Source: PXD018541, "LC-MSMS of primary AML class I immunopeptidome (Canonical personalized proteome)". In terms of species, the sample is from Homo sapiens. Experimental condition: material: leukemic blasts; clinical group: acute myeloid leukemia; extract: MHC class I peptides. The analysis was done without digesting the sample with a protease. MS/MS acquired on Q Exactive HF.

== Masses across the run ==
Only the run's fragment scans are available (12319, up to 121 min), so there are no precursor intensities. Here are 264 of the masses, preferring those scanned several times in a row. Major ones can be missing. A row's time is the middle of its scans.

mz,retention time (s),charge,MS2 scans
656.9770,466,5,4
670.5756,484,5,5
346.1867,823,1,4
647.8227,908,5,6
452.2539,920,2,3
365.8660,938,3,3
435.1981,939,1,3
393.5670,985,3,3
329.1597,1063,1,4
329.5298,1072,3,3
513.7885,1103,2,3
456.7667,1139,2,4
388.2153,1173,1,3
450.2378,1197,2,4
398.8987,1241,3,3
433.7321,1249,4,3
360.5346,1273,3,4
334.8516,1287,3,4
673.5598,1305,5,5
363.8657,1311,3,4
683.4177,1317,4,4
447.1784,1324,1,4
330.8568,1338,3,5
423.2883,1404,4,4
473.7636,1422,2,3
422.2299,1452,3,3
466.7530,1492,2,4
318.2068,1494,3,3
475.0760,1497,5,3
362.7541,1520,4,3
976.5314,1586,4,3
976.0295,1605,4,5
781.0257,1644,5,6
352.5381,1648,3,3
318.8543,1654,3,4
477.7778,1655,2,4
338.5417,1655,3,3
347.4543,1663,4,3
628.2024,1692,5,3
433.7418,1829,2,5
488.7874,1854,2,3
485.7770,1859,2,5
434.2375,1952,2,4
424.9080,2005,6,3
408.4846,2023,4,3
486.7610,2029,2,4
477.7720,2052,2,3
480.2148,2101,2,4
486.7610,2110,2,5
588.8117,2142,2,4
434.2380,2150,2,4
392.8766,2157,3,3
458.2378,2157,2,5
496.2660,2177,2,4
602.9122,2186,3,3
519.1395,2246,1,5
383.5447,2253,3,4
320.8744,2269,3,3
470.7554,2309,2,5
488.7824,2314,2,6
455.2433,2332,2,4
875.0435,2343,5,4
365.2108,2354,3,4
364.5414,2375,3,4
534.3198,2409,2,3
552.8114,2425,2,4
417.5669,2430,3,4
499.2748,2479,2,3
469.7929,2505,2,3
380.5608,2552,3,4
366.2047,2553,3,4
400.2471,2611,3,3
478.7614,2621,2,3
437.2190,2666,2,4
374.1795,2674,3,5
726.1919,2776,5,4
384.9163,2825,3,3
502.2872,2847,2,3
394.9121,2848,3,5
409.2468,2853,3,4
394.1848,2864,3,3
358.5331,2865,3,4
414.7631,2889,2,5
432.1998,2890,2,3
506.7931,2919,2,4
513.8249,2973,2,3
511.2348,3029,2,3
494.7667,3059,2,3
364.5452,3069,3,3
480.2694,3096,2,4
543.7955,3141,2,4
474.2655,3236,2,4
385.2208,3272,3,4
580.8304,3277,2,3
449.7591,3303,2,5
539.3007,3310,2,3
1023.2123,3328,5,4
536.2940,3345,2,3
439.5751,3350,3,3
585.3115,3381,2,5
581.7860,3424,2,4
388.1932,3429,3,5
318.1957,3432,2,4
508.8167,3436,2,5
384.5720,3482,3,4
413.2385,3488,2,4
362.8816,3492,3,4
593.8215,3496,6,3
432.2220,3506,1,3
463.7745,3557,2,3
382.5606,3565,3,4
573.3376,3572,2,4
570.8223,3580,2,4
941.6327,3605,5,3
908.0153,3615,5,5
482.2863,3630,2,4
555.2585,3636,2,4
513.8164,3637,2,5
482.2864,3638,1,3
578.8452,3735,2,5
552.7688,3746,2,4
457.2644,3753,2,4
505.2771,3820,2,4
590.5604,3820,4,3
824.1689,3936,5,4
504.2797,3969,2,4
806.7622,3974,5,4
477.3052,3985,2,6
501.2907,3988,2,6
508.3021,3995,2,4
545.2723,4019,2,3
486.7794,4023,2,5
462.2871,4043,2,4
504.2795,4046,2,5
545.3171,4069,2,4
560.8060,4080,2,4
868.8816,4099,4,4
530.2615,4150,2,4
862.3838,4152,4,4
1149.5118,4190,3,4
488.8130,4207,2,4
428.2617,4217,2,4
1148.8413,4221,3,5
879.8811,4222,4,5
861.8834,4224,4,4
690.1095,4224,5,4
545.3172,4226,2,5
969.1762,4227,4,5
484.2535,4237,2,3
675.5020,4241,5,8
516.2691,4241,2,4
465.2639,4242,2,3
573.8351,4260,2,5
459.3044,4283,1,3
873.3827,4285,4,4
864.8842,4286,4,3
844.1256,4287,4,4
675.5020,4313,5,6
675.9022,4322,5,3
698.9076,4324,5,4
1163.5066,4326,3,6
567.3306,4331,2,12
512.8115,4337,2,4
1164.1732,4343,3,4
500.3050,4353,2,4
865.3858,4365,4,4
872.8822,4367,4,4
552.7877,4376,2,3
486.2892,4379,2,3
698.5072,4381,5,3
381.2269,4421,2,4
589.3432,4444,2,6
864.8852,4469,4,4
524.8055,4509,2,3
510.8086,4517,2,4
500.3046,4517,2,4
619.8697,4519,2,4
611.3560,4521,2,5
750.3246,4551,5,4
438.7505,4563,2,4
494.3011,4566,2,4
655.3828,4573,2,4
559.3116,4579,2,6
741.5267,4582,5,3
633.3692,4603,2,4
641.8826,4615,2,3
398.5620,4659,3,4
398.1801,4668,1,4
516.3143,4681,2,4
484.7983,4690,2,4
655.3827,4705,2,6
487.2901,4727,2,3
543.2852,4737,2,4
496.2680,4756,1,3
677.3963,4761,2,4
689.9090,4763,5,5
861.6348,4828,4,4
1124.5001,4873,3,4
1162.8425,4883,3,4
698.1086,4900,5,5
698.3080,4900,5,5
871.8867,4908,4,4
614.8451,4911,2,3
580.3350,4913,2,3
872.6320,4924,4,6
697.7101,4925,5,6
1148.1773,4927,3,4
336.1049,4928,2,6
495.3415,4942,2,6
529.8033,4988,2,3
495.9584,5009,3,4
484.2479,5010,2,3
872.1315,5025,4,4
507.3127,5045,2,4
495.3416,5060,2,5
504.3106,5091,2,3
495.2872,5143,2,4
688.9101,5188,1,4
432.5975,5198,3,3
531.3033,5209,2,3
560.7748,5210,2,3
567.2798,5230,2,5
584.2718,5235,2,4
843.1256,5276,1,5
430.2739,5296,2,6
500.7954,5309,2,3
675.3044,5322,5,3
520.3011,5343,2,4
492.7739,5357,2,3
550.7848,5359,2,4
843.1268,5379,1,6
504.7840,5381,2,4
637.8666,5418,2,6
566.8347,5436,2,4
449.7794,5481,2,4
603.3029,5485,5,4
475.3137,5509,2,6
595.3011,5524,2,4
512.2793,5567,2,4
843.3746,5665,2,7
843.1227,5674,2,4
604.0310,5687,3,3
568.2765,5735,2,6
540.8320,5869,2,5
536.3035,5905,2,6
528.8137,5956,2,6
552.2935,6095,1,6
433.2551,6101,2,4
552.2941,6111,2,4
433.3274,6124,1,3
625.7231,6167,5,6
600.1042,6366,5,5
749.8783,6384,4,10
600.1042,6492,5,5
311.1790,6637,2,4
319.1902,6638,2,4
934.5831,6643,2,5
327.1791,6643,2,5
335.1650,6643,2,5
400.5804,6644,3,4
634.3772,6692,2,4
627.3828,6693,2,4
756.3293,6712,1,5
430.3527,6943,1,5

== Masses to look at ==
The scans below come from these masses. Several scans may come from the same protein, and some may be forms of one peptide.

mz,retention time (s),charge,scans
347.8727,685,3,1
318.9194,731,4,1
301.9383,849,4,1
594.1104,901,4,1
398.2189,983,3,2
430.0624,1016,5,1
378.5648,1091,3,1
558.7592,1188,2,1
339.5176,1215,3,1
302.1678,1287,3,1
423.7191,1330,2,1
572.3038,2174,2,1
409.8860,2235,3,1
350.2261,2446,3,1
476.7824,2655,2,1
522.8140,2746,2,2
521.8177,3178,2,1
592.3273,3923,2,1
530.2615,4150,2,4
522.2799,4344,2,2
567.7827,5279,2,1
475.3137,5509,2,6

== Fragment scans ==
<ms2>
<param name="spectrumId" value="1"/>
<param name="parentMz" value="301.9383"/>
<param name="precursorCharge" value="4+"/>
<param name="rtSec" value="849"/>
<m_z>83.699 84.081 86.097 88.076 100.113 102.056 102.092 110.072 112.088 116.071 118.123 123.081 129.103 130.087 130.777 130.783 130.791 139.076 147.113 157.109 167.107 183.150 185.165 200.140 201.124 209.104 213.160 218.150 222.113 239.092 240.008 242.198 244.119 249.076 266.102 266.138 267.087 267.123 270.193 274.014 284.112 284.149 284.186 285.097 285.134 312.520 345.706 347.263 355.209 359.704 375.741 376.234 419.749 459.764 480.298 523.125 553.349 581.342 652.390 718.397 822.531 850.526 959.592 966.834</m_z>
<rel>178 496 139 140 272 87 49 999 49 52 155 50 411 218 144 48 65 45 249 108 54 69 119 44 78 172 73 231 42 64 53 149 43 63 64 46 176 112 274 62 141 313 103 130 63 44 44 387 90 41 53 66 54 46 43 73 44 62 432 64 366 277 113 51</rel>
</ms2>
Putative peptide: RIPERVVHAK
How sure: confident, 99%
Protein: Catalase (CAT, P04040)
Fragment matches: 84.081 -> K-NH3 immonium; 86.097 -> L/I immonium; 102.056 -> E immonium; 110.072 -> H immonium; 112.088 -> R-NH3 immonium; 129.103 -> y1-H2O; 130.087 -> y1-NH3; 147.113 -> y1; 200.140 -> y2-H2O; 201.124 -> y2-NH3; 218.150 -> y2; 242.198 -> a2; 270.193 -> b2; 312.520 -> y8^3+; 355.209 -> y3; 376.234 -> b6^2+; 419.749 -> y7^2+; 459.764 -> y8-NH3^2+; 553.349 -> y5; 581.342 -> int PERVV; 652.390 -> b5; 718.397 -> int PERVVH; 822.531 -> a7; 850.526 -> b7

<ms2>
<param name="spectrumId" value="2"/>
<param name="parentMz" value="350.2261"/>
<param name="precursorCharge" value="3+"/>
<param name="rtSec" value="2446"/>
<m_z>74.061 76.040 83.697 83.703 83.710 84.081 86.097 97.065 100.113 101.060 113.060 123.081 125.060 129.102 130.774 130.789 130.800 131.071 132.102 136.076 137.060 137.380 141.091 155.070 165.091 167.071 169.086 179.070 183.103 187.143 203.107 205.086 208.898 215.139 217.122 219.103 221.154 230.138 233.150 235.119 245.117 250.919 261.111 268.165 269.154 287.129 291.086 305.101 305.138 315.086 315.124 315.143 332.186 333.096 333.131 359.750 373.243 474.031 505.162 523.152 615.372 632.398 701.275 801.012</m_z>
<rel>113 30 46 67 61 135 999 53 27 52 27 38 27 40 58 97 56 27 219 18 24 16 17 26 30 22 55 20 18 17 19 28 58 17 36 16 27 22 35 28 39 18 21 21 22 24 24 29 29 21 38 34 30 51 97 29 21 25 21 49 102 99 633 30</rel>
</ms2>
Putative peptide: KIRPHIATL
How sure: confident, 99%
Protein: Pumilio homolog 1 (PUM1, Q14671)
Fragment matches: 74.061 -> T immonium; 84.081 -> K-NH3 immonium; 86.097 -> L/I immonium; 132.102 -> y1; 215.139 -> y2-H2O; 233.150 -> y2; 373.243 -> b6^2+; 615.372 -> b5-NH3; 632.398 -> b5

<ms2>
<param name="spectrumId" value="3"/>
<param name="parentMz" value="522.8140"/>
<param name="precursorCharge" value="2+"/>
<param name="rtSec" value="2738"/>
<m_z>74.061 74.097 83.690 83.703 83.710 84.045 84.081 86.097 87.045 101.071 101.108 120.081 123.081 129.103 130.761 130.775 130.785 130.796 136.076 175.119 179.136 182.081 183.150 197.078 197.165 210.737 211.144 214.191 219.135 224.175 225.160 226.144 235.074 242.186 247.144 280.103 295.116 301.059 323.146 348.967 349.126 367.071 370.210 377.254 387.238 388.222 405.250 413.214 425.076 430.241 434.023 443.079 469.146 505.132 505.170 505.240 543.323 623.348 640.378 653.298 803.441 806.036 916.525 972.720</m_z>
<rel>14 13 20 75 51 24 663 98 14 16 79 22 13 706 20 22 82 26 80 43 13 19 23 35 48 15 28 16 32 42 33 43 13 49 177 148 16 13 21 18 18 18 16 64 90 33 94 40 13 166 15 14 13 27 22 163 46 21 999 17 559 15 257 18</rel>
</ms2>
Putative peptide: KLYPLPSAR
How sure: confident, 98%
Protein: DnaJ homolog subfamily B member 14 (DNAJB14, Q8TBM8)
Fragment matches: 84.081 -> K-NH3 immonium; 86.097 -> L/I immonium; 101.108 -> a1; 136.076 -> Y immonium; 175.119 -> y1; 183.150 -> int PL-CO; 211.144 -> int PL; 214.191 -> a2; 224.175 -> b2-H2O; 225.160 -> b2-NH3; 242.186 -> b2; 377.254 -> a3; 387.238 -> b3-H2O; 388.222 -> b3-NH3; 405.250 -> b3; 413.214 -> y4-NH3; 430.241 -> y4; 543.323 -> y5; 623.348 -> y6-NH3; 640.378 -> y6; 803.441 -> y7; 916.525 -> y8

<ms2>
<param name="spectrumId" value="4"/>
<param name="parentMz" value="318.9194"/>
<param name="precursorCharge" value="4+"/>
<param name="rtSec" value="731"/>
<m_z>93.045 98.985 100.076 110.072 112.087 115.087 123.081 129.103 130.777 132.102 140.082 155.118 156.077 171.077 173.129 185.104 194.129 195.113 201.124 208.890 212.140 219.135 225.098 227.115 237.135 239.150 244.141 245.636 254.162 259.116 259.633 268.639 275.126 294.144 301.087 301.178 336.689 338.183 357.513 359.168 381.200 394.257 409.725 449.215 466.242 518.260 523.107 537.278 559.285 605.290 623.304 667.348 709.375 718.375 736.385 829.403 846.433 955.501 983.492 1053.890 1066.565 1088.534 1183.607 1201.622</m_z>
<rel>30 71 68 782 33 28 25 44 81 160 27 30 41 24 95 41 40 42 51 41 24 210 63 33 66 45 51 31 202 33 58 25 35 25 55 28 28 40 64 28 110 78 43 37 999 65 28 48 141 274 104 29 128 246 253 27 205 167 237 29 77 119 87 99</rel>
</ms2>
Putative peptide: APRPDSRHHSL
How sure: fairly confident, 90%
Protein: tRNA-splicing endonuclease subunit Sen34 (TSEN34, Q9BSV6)
Fragment matches: 110.072 -> H immonium; 112.087 -> R-NH3 immonium; 132.102 -> y1; 201.124 -> y2-H2O; 219.135 -> y2; 338.183 -> y3-H2O; 359.168 -> int DSR; 381.200 -> int SRH; 466.242 -> int PRPD; 518.260 -> int SRHH; 537.278 -> b5; 709.375 -> int PRPDSR; 718.375 -> y6-H2O; 736.385 -> y6; 1183.607 -> y10-H2O; 1201.622 -> y10

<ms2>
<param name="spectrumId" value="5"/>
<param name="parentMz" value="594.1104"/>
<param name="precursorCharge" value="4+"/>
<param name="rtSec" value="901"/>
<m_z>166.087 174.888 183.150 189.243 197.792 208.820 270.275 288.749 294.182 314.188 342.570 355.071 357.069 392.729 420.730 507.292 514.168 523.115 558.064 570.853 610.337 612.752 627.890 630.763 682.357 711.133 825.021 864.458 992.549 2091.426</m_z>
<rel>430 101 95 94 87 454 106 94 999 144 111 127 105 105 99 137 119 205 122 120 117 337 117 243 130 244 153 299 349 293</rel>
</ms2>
Putative peptide: ARRKDAKSVKIKKNKDNVKF
How sure: fairly confident, 90%
Protein: Large ribosomal subunit protein eL38 (RPL38, P63173)
Fragment matches: 166.087 -> y1; 294.182 -> y2; 314.188 -> b5^2+; 507.292 -> y4; 570.853 -> b10^2+; 610.337 -> b5-NH3; 864.458 -> y7; 992.549 -> y8

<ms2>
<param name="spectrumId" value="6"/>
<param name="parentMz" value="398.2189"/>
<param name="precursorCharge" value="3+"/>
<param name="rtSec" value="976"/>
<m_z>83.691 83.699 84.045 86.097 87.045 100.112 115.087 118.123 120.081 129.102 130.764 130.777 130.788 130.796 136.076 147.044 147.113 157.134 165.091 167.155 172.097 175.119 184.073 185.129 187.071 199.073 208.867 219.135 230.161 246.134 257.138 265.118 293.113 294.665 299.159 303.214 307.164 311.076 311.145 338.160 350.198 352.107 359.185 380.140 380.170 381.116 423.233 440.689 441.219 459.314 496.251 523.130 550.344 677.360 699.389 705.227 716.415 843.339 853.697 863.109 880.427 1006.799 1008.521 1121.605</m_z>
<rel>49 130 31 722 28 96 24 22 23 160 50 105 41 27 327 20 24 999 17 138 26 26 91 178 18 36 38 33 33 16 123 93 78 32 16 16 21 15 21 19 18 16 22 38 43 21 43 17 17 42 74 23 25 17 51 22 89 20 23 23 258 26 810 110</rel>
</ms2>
Putative peptide: ALYEAGERRK
How sure: confident, 99%
Protein: Annexin A1 (ANXA1, P04083)
Fragment matches: 84.045 -> E-H2O immonium; 86.097 -> L/I immonium; 129.102 -> y1-H2O; 136.076 -> Y immonium; 147.113 -> y1; 157.134 -> a2; 185.129 -> b2; 187.071 -> int GE; 230.161 -> y3^2+; 265.118 -> int YE-CO; 293.113 -> int YE; 303.214 -> y2; 350.198 -> y6-NH3^2+; 423.233 -> y7^2+; 459.314 -> y3; 496.251 -> y8-NH3^2+; 699.389 -> y6-NH3; 716.415 -> y6; 1008.521 -> y8; 1121.605 -> y9

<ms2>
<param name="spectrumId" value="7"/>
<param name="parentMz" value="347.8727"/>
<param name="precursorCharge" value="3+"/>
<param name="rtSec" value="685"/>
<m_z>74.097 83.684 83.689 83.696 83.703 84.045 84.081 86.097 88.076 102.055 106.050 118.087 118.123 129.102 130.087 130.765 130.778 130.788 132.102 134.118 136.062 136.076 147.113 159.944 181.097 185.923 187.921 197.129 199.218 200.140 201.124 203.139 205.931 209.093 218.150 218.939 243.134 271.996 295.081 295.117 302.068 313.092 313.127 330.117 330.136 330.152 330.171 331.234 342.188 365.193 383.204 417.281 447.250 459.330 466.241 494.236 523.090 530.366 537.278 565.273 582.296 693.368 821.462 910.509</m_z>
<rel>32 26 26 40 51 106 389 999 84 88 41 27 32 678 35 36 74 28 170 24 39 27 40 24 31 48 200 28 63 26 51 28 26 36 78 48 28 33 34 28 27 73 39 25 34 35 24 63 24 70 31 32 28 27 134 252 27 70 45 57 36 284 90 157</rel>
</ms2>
Putative peptide: EPREAKKAL
How sure: confident, 99%
Protein: Protein ENL (MLLT1, Q03111)
Fragment matches: 84.045 -> E-H2O immonium; 84.081 -> K-NH3 immonium; 86.097 -> L/I immonium; 102.055 -> a1; 132.102 -> y1; 200.140 -> int AK; 203.139 -> y2; 209.093 -> b2-H2O; 331.234 -> y3; 365.193 -> b3-H2O; 383.204 -> b3; 447.250 -> b8-NH3^2+; 459.330 -> y4; 494.236 -> b4-H2O; 530.366 -> y5; 565.273 -> b5-H2O; 693.368 -> b6-H2O; 821.462 -> b7-H2O; 910.509 -> b8

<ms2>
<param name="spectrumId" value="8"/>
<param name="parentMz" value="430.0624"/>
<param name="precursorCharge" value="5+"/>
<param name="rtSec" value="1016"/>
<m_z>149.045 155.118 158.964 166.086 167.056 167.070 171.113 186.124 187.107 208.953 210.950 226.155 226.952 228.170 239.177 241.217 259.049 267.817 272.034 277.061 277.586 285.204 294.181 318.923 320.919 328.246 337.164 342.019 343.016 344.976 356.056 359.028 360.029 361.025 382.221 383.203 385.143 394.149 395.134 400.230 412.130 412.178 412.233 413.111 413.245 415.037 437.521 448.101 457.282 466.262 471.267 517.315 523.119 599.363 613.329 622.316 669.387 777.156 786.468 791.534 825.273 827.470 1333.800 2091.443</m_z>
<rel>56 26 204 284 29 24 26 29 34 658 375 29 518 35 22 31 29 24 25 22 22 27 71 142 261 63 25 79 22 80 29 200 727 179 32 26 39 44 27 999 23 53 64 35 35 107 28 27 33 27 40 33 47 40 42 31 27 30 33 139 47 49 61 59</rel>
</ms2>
Relative to scan 5, this peptide measures about 227.14 Da lighter. Shared peaks include scan 5's y1 and y2. Moved by the same mass, divided by the ion's charge: that scan's b10^2+ to 457.282 (b8^2+ here).
Putative peptide: RKDAKSVKIKKNKDNVKF
How sure: fairly confident, 90%
Protein: Large ribosomal subunit protein eL38 (RPL38, P63173)
Fragment matches: 166.086 -> y1; 285.204 -> b2; 294.181 -> y2; 382.221 -> b3-H2O; 383.203 -> b3-NH3; 400.230 -> b3; 457.282 -> b8^2+; 471.267 -> b4; 599.363 -> b5; 622.316 -> y5

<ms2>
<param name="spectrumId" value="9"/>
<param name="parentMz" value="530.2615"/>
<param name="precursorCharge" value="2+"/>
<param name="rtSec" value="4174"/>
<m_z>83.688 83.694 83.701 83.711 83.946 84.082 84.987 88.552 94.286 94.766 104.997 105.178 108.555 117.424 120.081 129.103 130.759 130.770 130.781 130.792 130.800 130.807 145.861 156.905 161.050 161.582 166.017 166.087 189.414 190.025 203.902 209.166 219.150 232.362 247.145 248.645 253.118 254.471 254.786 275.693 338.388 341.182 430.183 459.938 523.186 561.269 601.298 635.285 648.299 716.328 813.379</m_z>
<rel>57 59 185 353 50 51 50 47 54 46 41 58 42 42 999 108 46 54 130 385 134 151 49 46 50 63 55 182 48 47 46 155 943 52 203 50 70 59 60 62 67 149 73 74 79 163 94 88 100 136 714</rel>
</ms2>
Putative peptide: VFPDKGYSF
How sure: confident, 99%
Protein: Cytotoxic granule associated RNA binding protein TIA1 (TIA1, P31483)
Fragment matches: 84.082 -> K-NH3 immonium; 120.081 -> F immonium; 166.087 -> y1; 219.150 -> a2; 247.145 -> b2; 253.118 -> y2; 341.182 -> int PDK; 561.269 -> int PDKGY; 601.298 -> y5; 648.299 -> int PDKGYS; 716.328 -> y6; 813.379 -> y7

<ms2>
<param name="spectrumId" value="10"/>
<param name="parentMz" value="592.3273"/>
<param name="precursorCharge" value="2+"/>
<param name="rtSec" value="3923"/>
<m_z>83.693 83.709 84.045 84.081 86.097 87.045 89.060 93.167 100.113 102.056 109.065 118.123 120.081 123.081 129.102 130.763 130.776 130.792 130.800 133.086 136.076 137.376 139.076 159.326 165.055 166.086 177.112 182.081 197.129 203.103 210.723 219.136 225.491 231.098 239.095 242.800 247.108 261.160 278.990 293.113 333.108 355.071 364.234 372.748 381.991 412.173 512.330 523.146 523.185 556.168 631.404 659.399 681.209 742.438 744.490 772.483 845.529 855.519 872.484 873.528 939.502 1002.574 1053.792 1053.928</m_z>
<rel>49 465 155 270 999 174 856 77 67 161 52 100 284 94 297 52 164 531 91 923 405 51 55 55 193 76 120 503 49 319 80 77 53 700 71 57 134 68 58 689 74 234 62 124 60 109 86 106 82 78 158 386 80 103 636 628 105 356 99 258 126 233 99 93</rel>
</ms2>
Putative peptide: KRLNFITEY
How sure: confident, 99%
Protein: LIM domain kinase 1 (LIMK1, P53667)
Fragment matches: 84.045 -> E-H2O immonium; 84.081 -> K-NH3 immonium; 86.097 -> L/I immonium; 102.056 -> E immonium; 120.081 -> F immonium; 136.076 -> Y immonium; 182.081 -> y1; 293.113 -> y2-H2O; 412.173 -> y3; 512.330 -> b4; 631.404 -> a5; 659.399 -> b5; 744.490 -> a6; 772.483 -> b6; 855.519 -> b7-H2O; 873.528 -> b7; 1002.574 -> b8

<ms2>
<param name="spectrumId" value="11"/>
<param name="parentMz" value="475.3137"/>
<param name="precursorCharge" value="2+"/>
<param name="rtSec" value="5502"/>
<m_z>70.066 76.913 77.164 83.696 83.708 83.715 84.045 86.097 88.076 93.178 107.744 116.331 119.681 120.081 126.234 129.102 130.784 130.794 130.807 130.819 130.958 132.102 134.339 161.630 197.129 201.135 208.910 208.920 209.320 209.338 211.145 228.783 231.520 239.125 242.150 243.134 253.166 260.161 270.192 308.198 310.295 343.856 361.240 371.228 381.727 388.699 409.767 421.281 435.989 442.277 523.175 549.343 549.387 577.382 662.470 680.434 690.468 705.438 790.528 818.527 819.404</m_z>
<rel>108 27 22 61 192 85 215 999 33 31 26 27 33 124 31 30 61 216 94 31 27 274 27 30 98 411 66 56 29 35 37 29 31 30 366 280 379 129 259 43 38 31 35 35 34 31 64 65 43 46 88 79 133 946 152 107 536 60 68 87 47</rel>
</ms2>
Putative peptide: LRPPLLQL
How sure: leaning, 70%
Fragment matches: 70.066 -> P immonium; 84.045 -> Q-NH3 immonium; 86.097 -> L/I immonium; 132.102 -> y1; 211.145 -> int PL; 242.150 -> y2-H2O; 243.134 -> y2-NH3; 253.166 -> b2-NH3; 260.161 -> y2; 270.192 -> b2; 308.198 -> int PPL; 409.767 -> b7^2+; 421.281 -> int PPLL; 549.343 -> int PPLLQ; 549.387 -> a5; 577.382 -> b5; 662.470 -> a6; 680.434 -> y6; 690.468 -> b6; 790.528 -> a7; 818.527 -> b7

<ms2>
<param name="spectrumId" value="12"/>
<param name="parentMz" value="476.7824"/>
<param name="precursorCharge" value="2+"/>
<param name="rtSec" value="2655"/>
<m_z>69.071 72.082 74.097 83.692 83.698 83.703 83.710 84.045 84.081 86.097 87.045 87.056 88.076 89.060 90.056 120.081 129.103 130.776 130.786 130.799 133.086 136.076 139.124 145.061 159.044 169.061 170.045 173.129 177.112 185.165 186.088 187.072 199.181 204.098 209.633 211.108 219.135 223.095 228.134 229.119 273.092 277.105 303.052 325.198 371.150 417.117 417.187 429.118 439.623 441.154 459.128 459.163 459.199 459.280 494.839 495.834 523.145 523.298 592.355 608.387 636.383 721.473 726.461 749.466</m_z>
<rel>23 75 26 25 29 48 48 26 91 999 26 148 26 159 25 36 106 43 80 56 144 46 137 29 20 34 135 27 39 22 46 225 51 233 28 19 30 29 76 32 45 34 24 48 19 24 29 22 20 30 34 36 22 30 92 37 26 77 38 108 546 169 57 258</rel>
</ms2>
Putative peptide: APRPTIINA
How sure: confident, 98%
Protein: Protein PRRC2B (PRRC2B, Q5JSZ5)
Fragment matches: 86.097 -> L/I immonium; 87.056 -> N immonium; 90.056 -> y1; 186.088 -> y2-H2O; 187.072 -> y2-NH3; 204.098 -> y2; 228.134 -> int IN; 325.198 -> b3; 523.298 -> b5; 608.387 -> a6; 636.383 -> b6; 721.473 -> a7; 749.466 -> b7

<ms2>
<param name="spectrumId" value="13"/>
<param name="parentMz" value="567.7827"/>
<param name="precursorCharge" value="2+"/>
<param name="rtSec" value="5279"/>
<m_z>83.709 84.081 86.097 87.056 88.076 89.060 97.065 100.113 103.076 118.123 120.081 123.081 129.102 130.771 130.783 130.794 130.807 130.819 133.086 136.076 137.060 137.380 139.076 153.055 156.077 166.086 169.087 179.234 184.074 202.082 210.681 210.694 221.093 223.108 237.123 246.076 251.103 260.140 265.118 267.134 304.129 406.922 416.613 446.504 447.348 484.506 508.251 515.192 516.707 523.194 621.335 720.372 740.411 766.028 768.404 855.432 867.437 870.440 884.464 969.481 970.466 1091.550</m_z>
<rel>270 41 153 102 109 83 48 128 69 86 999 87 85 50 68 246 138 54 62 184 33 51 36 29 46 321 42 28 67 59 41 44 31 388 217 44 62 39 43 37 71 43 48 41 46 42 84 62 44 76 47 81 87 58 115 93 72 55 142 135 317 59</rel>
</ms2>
Putative peptide: SYTRLFSNF
How sure: confident, 99%
Protein: Upstream-binding protein 1 (UBP1, Q9NZI7)
Fragment matches: 86.097 -> L/I immonium; 87.056 -> N immonium; 120.081 -> F immonium; 136.076 -> Y immonium; 166.086 -> y1; 184.074 -> int SN-H2O; 202.082 -> int SN; 223.108 -> a2; 237.123 -> int YT-CO; 251.103 -> b2; 265.118 -> int YT; 508.251 -> b4; 621.335 -> b5; 740.411 -> a6; 768.404 -> b6; 855.432 -> b7; 867.437 -> y7-NH3; 884.464 -> y7; 969.481 -> b8

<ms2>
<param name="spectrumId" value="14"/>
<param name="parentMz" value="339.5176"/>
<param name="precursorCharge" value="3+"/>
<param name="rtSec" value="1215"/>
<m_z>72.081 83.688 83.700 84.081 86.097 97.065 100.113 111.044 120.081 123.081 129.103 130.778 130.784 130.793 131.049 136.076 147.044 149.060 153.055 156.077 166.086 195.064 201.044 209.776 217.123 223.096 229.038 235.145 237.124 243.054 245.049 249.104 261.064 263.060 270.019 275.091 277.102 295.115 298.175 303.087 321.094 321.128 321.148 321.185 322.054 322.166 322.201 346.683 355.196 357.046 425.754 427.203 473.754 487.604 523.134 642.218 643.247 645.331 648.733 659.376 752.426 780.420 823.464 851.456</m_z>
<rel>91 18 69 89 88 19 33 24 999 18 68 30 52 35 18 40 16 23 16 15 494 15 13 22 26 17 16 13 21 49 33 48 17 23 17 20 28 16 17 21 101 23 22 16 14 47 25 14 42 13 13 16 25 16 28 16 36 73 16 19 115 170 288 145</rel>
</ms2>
Putative peptide: APRNRNAAF
How sure: confident, 99%
Protein: YTH domain-containing family protein 1 (YTHDF1, Q9BYJ9)
Fragment matches: 120.081 -> F immonium; 166.086 -> y1; 237.124 -> y2; 298.175 -> b5^2+; 355.196 -> b6^2+; 752.426 -> a7; 780.420 -> b7; 823.464 -> a8; 851.456 -> b8

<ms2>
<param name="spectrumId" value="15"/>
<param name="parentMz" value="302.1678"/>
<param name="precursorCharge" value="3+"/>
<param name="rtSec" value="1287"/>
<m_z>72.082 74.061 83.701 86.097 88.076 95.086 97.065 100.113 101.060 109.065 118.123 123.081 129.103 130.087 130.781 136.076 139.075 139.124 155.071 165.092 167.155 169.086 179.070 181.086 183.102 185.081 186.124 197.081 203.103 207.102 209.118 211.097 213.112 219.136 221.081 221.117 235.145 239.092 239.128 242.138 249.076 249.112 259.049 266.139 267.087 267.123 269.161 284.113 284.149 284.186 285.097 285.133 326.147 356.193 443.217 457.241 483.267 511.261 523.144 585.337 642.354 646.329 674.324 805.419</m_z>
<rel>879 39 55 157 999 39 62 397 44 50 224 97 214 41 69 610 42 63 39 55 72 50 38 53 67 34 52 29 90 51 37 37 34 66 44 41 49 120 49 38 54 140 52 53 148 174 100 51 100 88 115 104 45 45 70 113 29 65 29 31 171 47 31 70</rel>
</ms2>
Putative peptide: VYGKTSHL
How sure: confident, 99%
Protein: Transcription factor Sp3 (SP3, Q02447) (or a close relative)
Fragment matches: 72.082 -> V immonium; 74.061 -> T immonium; 86.097 -> L/I immonium; 136.076 -> Y immonium; 235.145 -> a2; 269.161 -> y2; 326.147 -> int TSH; 356.193 -> y3; 457.241 -> y4; 585.337 -> y5; 642.354 -> y6; 805.419 -> y7

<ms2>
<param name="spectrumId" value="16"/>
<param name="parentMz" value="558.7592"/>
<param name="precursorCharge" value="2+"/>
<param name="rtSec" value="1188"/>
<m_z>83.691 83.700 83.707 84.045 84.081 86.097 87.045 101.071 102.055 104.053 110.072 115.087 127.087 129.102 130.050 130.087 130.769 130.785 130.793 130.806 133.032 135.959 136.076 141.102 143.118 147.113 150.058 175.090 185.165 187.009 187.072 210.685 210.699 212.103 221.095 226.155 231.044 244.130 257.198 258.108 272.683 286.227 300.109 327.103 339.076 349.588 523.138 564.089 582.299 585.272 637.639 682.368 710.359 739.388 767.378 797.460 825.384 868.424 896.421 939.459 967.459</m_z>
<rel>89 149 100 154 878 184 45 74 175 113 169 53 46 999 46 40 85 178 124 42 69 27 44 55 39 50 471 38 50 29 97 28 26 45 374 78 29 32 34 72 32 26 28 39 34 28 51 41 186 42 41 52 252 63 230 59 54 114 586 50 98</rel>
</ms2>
Putative peptide: APRAGEQGEAM
How sure: fairly confident, 95%
Protein: Protein PRRC2B (PRRC2B, Q5JSZ5)
Fragment matches: 84.045 -> E-H2O immonium; 101.071 -> Q immonium; 102.055 -> E immonium; 104.053 -> M immonium; 141.102 -> a2; 150.058 -> y1; 221.095 -> y2; 258.108 -> int AGE; 582.299 -> b6; 682.368 -> a7; 710.359 -> b7; 739.388 -> a8; 767.378 -> b8; 868.424 -> a9; 896.421 -> b9; 939.459 -> a10; 967.459 -> b10

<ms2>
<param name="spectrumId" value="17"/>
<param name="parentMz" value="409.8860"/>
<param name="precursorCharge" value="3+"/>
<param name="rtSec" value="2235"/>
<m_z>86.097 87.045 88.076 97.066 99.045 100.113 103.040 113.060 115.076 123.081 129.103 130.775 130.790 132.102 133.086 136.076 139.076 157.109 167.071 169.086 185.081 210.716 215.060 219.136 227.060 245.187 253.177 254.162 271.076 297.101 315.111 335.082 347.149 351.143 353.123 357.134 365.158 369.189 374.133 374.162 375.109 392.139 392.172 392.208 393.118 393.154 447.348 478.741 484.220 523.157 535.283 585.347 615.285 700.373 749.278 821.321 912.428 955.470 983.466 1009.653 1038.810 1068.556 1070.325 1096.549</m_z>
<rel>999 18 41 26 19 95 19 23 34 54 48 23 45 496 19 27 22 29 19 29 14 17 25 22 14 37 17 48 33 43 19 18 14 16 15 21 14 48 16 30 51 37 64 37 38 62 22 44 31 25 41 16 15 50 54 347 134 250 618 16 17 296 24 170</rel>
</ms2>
Putative peptide: RPDDRSQGAII
How sure: confident, 99%
Protein: Eukaryotic translation initiation factor 4 gamma 1 (EIF4G1, Q04637)
Fragment matches: 86.097 -> L/I immonium; 132.102 -> y1; 245.187 -> y2; 254.162 -> b2; 369.189 -> b3; 478.741 -> y9-H2O^2+; 484.220 -> b4; 912.428 -> b8; 955.470 -> a9; 983.466 -> b9; 1068.556 -> a10; 1096.549 -> b10

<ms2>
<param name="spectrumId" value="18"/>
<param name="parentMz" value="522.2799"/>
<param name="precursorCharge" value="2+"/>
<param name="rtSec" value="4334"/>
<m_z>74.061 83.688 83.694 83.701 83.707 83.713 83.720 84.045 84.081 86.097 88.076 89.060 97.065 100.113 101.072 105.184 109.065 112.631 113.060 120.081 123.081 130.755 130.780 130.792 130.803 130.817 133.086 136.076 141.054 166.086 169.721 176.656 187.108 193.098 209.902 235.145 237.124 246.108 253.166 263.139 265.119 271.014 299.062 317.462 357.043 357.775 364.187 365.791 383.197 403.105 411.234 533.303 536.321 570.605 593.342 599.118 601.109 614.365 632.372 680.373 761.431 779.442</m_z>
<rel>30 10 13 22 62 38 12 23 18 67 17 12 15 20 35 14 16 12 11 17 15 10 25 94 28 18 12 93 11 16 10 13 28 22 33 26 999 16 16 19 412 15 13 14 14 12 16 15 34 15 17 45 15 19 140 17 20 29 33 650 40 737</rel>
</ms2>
Putative peptide: TYVSGTLRF
How sure: confident, 99%
Protein: Choline/ethanolaminephosphotransferase 1 (CEPT1, Q9Y6K0)
Fragment matches: 74.061 -> a1; 86.097 -> L/I immonium; 120.081 -> F immonium; 136.076 -> Y immonium; 166.086 -> y1; 187.108 -> int VS; 235.145 -> int YV-CO; 237.124 -> a2; 246.108 -> int SGT; 263.139 -> int YV; 265.119 -> b2; 364.187 -> b3; 536.321 -> y4; 593.342 -> y5; 680.373 -> y6; 761.431 -> y7-H2O; 779.442 -> y7

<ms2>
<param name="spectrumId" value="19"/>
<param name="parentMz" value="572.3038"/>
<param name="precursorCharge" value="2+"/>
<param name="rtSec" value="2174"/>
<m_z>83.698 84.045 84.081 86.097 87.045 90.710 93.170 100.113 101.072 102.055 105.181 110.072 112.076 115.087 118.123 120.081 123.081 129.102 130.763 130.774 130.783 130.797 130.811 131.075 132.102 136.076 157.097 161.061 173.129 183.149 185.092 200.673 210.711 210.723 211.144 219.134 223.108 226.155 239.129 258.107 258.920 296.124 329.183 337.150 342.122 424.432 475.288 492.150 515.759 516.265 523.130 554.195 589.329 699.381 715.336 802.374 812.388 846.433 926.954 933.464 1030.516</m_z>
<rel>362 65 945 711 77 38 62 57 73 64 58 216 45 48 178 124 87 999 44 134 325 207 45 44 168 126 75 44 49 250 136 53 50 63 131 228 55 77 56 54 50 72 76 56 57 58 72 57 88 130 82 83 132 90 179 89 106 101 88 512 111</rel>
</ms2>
Putative peptide: LPSEQNKGASL
How sure: confident, 99%
Protein: Hematopoietically-expressed homeobox protein HHEX (HHEX, Q03014)
Fragment matches: 84.045 -> E-H2O immonium; 84.081 -> K-NH3 immonium; 86.097 -> L/I immonium; 101.072 -> Q immonium; 102.055 -> E immonium; 132.102 -> y1; 183.149 -> a2; 211.144 -> b2; 219.134 -> y2; 329.183 -> y4-H2O; 475.288 -> y5; 515.759 -> y10^2+; 589.329 -> y6; 699.381 -> y7-H2O; 846.433 -> y8; 933.464 -> y9; 1030.516 -> y10

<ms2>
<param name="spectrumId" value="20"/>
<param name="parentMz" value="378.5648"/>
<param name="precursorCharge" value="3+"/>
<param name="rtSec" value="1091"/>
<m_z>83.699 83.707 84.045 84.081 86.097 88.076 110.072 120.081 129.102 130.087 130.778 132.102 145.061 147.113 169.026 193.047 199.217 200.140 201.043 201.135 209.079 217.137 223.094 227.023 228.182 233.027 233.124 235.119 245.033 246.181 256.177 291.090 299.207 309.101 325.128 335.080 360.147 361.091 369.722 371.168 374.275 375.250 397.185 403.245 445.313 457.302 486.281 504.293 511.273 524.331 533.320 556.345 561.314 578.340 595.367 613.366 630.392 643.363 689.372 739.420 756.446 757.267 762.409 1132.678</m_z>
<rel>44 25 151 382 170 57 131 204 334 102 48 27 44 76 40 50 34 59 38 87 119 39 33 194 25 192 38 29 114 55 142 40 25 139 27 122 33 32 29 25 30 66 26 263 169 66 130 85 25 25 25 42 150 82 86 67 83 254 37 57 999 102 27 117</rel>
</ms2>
Putative peptide: RVFTGQAKVK
How sure: confident, 99%
Protein: tRNA (guanine(26)-N(2))-dimethyltransferase (TRMT1, Q9NXH9)
Fragment matches: 84.045 -> Q-NH3 immonium; 84.081 -> K-NH3 immonium; 120.081 -> b2-NH3^2+; 129.102 -> y1-H2O; 130.087 -> y1-NH3; 147.113 -> y1; 228.182 -> a2; 246.181 -> y2; 256.177 -> b2; 299.207 -> int AKV; 374.275 -> y3; 375.250 -> a3; 403.245 -> b3; 445.313 -> y4; 486.281 -> b4-H2O; 504.293 -> b4; 533.320 -> a5; 556.345 -> y5-NH3; 561.314 -> b5; 613.366 -> y6-NH3; 630.392 -> y6; 689.372 -> b6

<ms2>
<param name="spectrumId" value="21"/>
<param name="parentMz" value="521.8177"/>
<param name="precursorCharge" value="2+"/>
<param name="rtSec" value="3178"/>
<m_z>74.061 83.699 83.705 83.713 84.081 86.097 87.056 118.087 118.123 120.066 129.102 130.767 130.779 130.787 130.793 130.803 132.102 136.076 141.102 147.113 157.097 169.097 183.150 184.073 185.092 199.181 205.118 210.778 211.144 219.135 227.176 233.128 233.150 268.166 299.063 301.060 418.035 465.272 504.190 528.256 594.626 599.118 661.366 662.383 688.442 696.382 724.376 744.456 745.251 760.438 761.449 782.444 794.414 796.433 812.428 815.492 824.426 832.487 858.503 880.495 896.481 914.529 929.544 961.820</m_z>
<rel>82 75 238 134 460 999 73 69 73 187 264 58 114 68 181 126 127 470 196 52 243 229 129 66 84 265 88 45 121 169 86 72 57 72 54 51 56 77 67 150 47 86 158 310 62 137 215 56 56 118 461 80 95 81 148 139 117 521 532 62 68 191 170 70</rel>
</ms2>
Putative peptide: IPAVARTTTL
How sure: fairly confident, 95%
Protein: Probable phospholipid-transporting ATPase IM (ATP8B4, Q8TF62)
Fragment matches: 74.061 -> T immonium; 86.097 -> L/I immonium; 132.102 -> y1; 183.150 -> a2; 211.144 -> b2; 233.150 -> y2; 268.166 -> int PAV; 465.272 -> y9^2+; 662.383 -> y6; 761.449 -> y7; 832.487 -> y8; 929.544 -> y9

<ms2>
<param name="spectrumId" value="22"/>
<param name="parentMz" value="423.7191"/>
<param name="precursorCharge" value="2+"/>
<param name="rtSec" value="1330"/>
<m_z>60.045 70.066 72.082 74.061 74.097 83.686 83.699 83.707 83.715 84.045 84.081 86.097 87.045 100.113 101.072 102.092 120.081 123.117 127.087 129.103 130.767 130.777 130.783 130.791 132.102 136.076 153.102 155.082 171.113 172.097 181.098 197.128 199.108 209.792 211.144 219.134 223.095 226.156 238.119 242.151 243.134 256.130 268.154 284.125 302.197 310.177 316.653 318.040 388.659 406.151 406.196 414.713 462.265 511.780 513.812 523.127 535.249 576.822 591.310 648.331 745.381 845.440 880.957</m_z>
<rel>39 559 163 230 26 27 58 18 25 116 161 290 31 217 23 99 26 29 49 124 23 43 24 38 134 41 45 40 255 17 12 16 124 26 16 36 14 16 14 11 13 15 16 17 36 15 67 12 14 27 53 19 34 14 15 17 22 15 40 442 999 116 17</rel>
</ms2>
Putative peptide: TPGERSSL
How sure: confident, 99%
Protein: Hematopoietic cell signal transducer (HCST, Q9UBK5)
Fragment matches: 60.045 -> S immonium; 70.066 -> P immonium; 74.061 -> a1; 84.045 -> E-H2O immonium; 86.097 -> L/I immonium; 127.087 -> int PG-CO; 132.102 -> y1; 155.082 -> int PG; 171.113 -> a2; 181.098 -> b2-H2O; 199.108 -> b2; 219.134 -> y2; 238.119 -> b3-H2O; 256.130 -> b3; 284.125 -> int PGE; 414.713 -> precursor-H2O^2+; 462.265 -> y4; 591.310 -> y5; 648.331 -> y6; 745.381 -> y7

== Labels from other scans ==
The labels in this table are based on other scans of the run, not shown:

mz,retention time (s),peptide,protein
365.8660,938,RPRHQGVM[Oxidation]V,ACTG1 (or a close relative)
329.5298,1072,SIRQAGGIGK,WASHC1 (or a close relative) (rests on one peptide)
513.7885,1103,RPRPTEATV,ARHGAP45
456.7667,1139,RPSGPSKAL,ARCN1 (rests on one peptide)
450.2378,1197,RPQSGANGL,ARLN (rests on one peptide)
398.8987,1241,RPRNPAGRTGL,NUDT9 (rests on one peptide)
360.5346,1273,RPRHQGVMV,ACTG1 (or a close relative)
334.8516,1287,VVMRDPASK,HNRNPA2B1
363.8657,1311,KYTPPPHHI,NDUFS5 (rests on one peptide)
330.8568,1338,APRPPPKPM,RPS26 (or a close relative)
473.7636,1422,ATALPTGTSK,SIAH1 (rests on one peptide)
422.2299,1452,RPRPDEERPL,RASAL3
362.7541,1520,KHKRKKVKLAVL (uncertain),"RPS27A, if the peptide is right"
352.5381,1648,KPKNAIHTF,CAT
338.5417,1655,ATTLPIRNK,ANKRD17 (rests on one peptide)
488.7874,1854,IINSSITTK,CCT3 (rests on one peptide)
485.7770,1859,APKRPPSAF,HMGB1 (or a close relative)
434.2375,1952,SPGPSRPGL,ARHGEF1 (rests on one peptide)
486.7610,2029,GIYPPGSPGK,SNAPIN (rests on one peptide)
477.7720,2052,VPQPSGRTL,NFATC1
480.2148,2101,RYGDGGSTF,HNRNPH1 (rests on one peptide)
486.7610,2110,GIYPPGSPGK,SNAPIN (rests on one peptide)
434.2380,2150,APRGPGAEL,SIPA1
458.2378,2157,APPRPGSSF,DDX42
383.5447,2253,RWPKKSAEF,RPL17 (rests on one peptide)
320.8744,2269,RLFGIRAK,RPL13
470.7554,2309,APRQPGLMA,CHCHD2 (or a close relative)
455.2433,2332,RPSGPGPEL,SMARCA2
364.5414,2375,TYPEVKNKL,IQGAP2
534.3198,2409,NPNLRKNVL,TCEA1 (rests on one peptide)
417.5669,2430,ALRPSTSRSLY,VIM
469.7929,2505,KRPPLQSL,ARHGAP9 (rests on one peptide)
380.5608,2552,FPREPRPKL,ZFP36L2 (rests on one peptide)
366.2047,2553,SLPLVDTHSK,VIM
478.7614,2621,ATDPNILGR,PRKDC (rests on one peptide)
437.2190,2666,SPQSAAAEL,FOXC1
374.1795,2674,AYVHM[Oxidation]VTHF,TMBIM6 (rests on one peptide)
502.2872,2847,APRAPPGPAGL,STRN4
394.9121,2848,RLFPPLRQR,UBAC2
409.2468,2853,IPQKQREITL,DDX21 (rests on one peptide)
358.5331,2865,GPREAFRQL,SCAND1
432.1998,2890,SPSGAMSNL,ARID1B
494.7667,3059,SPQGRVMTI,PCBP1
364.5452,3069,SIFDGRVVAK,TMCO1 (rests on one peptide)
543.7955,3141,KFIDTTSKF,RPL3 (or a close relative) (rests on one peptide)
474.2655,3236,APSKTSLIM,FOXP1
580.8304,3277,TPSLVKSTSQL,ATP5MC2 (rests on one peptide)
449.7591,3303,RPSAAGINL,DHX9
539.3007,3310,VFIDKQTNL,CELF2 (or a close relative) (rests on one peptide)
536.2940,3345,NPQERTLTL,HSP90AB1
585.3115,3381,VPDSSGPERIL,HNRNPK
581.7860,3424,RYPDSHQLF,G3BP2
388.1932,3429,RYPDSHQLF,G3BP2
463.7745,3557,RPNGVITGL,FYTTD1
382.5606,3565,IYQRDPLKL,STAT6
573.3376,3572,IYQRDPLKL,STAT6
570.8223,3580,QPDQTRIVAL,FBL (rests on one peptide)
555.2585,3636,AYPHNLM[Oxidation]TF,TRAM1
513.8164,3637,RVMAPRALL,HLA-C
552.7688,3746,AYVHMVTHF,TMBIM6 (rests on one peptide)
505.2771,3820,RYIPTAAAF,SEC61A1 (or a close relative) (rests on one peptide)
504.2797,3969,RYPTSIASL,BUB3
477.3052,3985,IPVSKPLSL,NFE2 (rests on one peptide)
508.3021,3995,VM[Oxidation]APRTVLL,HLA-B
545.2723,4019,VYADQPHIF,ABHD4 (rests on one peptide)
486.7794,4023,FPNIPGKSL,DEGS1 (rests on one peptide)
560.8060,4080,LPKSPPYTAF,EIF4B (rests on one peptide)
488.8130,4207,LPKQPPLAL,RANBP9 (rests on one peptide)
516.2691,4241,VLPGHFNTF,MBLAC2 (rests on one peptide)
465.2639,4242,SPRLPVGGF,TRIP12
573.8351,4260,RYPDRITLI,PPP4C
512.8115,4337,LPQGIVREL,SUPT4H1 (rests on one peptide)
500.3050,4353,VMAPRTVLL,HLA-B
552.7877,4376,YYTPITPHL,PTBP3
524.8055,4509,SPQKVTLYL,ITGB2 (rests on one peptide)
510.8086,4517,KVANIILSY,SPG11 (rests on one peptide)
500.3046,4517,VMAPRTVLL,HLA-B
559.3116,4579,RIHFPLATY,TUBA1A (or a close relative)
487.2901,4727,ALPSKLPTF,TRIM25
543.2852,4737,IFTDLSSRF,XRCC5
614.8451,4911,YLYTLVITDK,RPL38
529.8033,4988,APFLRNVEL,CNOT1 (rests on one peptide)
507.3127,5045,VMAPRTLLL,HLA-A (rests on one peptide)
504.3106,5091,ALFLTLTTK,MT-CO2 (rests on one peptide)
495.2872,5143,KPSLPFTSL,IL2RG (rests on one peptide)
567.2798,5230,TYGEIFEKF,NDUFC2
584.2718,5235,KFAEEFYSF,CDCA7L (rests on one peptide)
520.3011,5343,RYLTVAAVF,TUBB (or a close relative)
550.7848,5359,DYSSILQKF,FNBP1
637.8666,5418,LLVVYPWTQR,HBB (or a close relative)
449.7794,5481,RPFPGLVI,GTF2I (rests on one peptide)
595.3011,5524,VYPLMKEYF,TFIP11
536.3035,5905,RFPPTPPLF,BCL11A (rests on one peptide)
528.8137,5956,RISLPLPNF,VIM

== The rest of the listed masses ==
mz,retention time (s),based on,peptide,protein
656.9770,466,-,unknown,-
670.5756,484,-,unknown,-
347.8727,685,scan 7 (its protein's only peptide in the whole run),EPREAKKAL,MLLT1 (rests on one peptide)
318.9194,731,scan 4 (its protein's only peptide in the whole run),APRPDSRHHSL,TSEN34 (rests on one peptide)
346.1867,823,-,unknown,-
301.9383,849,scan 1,RIPERVVHAK,CAT
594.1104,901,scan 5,ARRKDAKSVKIKKNKDNVKF,RPL38
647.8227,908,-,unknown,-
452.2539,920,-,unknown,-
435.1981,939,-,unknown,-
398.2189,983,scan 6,ALYEAGERRK,ANXA1
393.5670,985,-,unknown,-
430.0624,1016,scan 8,RKDAKSVKIKKNKDNVKF,RPL38
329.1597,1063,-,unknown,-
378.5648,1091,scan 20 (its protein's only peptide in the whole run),RVFTGQAKVK,TRMT1 (rests on one peptide)
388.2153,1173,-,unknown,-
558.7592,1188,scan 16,APRAGEQGEAM,PRRC2B
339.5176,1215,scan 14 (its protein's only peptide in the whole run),APRNRNAAF,YTHDF1 (rests on one peptide)
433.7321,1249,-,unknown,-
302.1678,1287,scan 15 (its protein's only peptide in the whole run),VYGKTSHL,SP3 (or a close relative) (rests on one peptide)
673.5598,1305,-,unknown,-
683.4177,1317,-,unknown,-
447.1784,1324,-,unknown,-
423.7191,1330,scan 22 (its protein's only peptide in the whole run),TPGERSSL,HCST (rests on one peptide)
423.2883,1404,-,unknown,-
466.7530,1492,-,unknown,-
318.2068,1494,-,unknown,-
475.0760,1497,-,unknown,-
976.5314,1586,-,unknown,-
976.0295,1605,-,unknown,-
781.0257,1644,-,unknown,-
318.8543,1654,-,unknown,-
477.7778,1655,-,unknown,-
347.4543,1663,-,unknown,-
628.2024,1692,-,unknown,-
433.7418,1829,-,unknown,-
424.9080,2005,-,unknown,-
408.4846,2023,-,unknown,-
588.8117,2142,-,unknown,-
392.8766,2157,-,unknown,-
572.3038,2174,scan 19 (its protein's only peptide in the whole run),LPSEQNKGASL,HHEX (rests on one peptide)
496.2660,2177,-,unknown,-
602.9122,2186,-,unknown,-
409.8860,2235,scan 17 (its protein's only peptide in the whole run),RPDDRSQGAII,EIF4G1 (rests on one peptide)
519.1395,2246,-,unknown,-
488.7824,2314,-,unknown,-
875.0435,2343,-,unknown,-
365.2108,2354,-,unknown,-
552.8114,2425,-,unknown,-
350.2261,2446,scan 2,KIRPHIATL,PUM1
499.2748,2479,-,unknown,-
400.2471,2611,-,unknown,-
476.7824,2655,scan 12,APRPTIINA,PRRC2B
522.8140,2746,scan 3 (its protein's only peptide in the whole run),KLYPLPSAR,DNAJB14 (rests on one peptide)
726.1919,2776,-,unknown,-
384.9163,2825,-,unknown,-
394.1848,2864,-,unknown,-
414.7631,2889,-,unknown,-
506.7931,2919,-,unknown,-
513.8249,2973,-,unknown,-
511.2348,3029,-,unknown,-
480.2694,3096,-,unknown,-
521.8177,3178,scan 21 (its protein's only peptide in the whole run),IPAVARTTTL,ATP8B4 (rests on one peptide)
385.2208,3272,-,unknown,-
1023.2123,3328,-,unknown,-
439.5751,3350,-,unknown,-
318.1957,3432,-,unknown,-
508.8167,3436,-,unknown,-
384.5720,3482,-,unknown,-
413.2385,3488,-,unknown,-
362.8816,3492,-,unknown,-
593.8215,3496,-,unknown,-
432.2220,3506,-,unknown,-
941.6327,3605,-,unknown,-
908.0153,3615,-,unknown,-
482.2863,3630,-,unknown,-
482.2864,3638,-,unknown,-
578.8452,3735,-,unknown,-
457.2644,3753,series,"probably a PEG-type polymer or detergent, in a series 44.026 Da apart in neutral mass",-
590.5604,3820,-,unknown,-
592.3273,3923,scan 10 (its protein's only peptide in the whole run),KRLNFITEY,LIMK1 (rests on one peptide)
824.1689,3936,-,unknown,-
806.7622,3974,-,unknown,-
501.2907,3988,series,"probably a PEG-type polymer or detergent, in a series 44.026 Da apart in neutral mass",-
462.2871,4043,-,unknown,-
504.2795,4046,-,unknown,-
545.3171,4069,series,"probably a PEG-type polymer or detergent, in a series 44.026 Da apart in neutral mass",-
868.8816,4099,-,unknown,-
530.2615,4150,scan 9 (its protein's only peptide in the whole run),VFPDKGYSF,TIA1 (rests on one peptide)
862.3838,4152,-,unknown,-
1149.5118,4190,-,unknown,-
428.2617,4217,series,"probably a PEG-type polymer or detergent, in a series 44.026 Da apart in neutral mass",-
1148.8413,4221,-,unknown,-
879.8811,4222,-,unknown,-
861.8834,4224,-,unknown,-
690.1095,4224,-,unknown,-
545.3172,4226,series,"probably a PEG-type polymer or detergent, in a series 44.026 Da apart in neutral mass",-
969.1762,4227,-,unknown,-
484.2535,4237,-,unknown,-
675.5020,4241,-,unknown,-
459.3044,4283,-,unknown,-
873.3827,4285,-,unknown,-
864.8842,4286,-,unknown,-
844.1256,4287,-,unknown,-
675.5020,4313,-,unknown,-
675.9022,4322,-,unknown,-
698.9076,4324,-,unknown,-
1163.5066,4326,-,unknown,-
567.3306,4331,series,"probably a PEG-type polymer or detergent, in a series 44.026 Da apart in neutral mass",-
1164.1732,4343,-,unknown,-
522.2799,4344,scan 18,TYVSGTLRF,CEPT1
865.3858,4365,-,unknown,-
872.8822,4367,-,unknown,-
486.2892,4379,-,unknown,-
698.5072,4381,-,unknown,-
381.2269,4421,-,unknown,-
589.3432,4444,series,"probably a PEG-type polymer or detergent, in a series 44.026 Da apart in neutral mass",-
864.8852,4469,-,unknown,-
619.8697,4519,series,"probably a PEG-type polymer or detergent, in a series 44.026 Da apart in neutral mass",-
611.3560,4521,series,"probably a PEG-type polymer or detergent, in a series 44.026 Da apart in neutral mass",-
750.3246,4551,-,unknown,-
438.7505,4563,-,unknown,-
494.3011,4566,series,"probably a PEG-type polymer or detergent, in a series 44.026 Da apart in neutral mass",-
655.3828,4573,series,"probably a PEG-type polymer or detergent, in a series 44.026 Da apart in neutral mass",-
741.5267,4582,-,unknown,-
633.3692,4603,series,"probably a PEG-type polymer or detergent, in a series 44.026 Da apart in neutral mass",-
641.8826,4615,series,"probably a PEG-type polymer or detergent, in a series 44.026 Da apart in neutral mass",-
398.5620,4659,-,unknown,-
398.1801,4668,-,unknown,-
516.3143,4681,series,"probably a PEG-type polymer or detergent, in a series 44.026 Da apart in neutral mass",-
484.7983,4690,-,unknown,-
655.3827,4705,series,"probably a PEG-type polymer or detergent, in a series 44.026 Da apart in neutral mass",-
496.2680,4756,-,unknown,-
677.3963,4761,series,"probably a PEG-type polymer or detergent, in a series 44.026 Da apart in neutral mass",-
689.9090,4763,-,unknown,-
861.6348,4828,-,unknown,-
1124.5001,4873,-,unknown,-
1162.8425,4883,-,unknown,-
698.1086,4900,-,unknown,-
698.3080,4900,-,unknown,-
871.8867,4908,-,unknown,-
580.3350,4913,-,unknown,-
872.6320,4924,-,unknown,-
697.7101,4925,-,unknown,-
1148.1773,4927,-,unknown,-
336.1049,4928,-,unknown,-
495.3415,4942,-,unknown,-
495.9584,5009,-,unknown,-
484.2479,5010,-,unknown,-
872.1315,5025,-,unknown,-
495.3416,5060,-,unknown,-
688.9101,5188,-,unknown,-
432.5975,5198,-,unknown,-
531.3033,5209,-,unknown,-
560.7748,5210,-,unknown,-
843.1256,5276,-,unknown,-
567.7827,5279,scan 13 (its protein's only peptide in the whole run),SYTRLFSNF,UBP1 (rests on one peptide)
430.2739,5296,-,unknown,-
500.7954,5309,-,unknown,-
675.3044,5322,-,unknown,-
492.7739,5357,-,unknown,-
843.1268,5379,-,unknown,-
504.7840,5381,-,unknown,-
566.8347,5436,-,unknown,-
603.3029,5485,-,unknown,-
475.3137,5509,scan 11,LRPPLLQL (uncertain),-
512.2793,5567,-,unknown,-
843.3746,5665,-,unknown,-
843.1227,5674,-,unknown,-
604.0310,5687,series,"probably a PEG-type polymer or detergent, in a series 44.026 Da apart in neutral mass",-
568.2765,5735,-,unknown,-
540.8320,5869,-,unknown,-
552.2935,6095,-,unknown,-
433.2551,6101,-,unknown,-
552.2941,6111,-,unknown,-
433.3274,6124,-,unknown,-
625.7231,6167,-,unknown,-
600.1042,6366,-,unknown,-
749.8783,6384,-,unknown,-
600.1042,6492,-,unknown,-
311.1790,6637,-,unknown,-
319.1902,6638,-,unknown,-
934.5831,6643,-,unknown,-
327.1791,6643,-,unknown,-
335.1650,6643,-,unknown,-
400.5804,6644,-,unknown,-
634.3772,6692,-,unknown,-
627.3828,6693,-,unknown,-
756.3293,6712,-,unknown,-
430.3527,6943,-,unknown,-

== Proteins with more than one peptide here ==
- Scans 5 and 8: 2 peptides of Large ribosomal subunit protein eL38 (RPL38, P63173). These scans cover residues 15-34 of its 70 residues.
- Scans 12 and 16: 2 peptides of Protein PRRC2B (PRRC2B, Q5JSZ5). These scans cover residues 347-355 and 1519-1529 of its 2229 residues.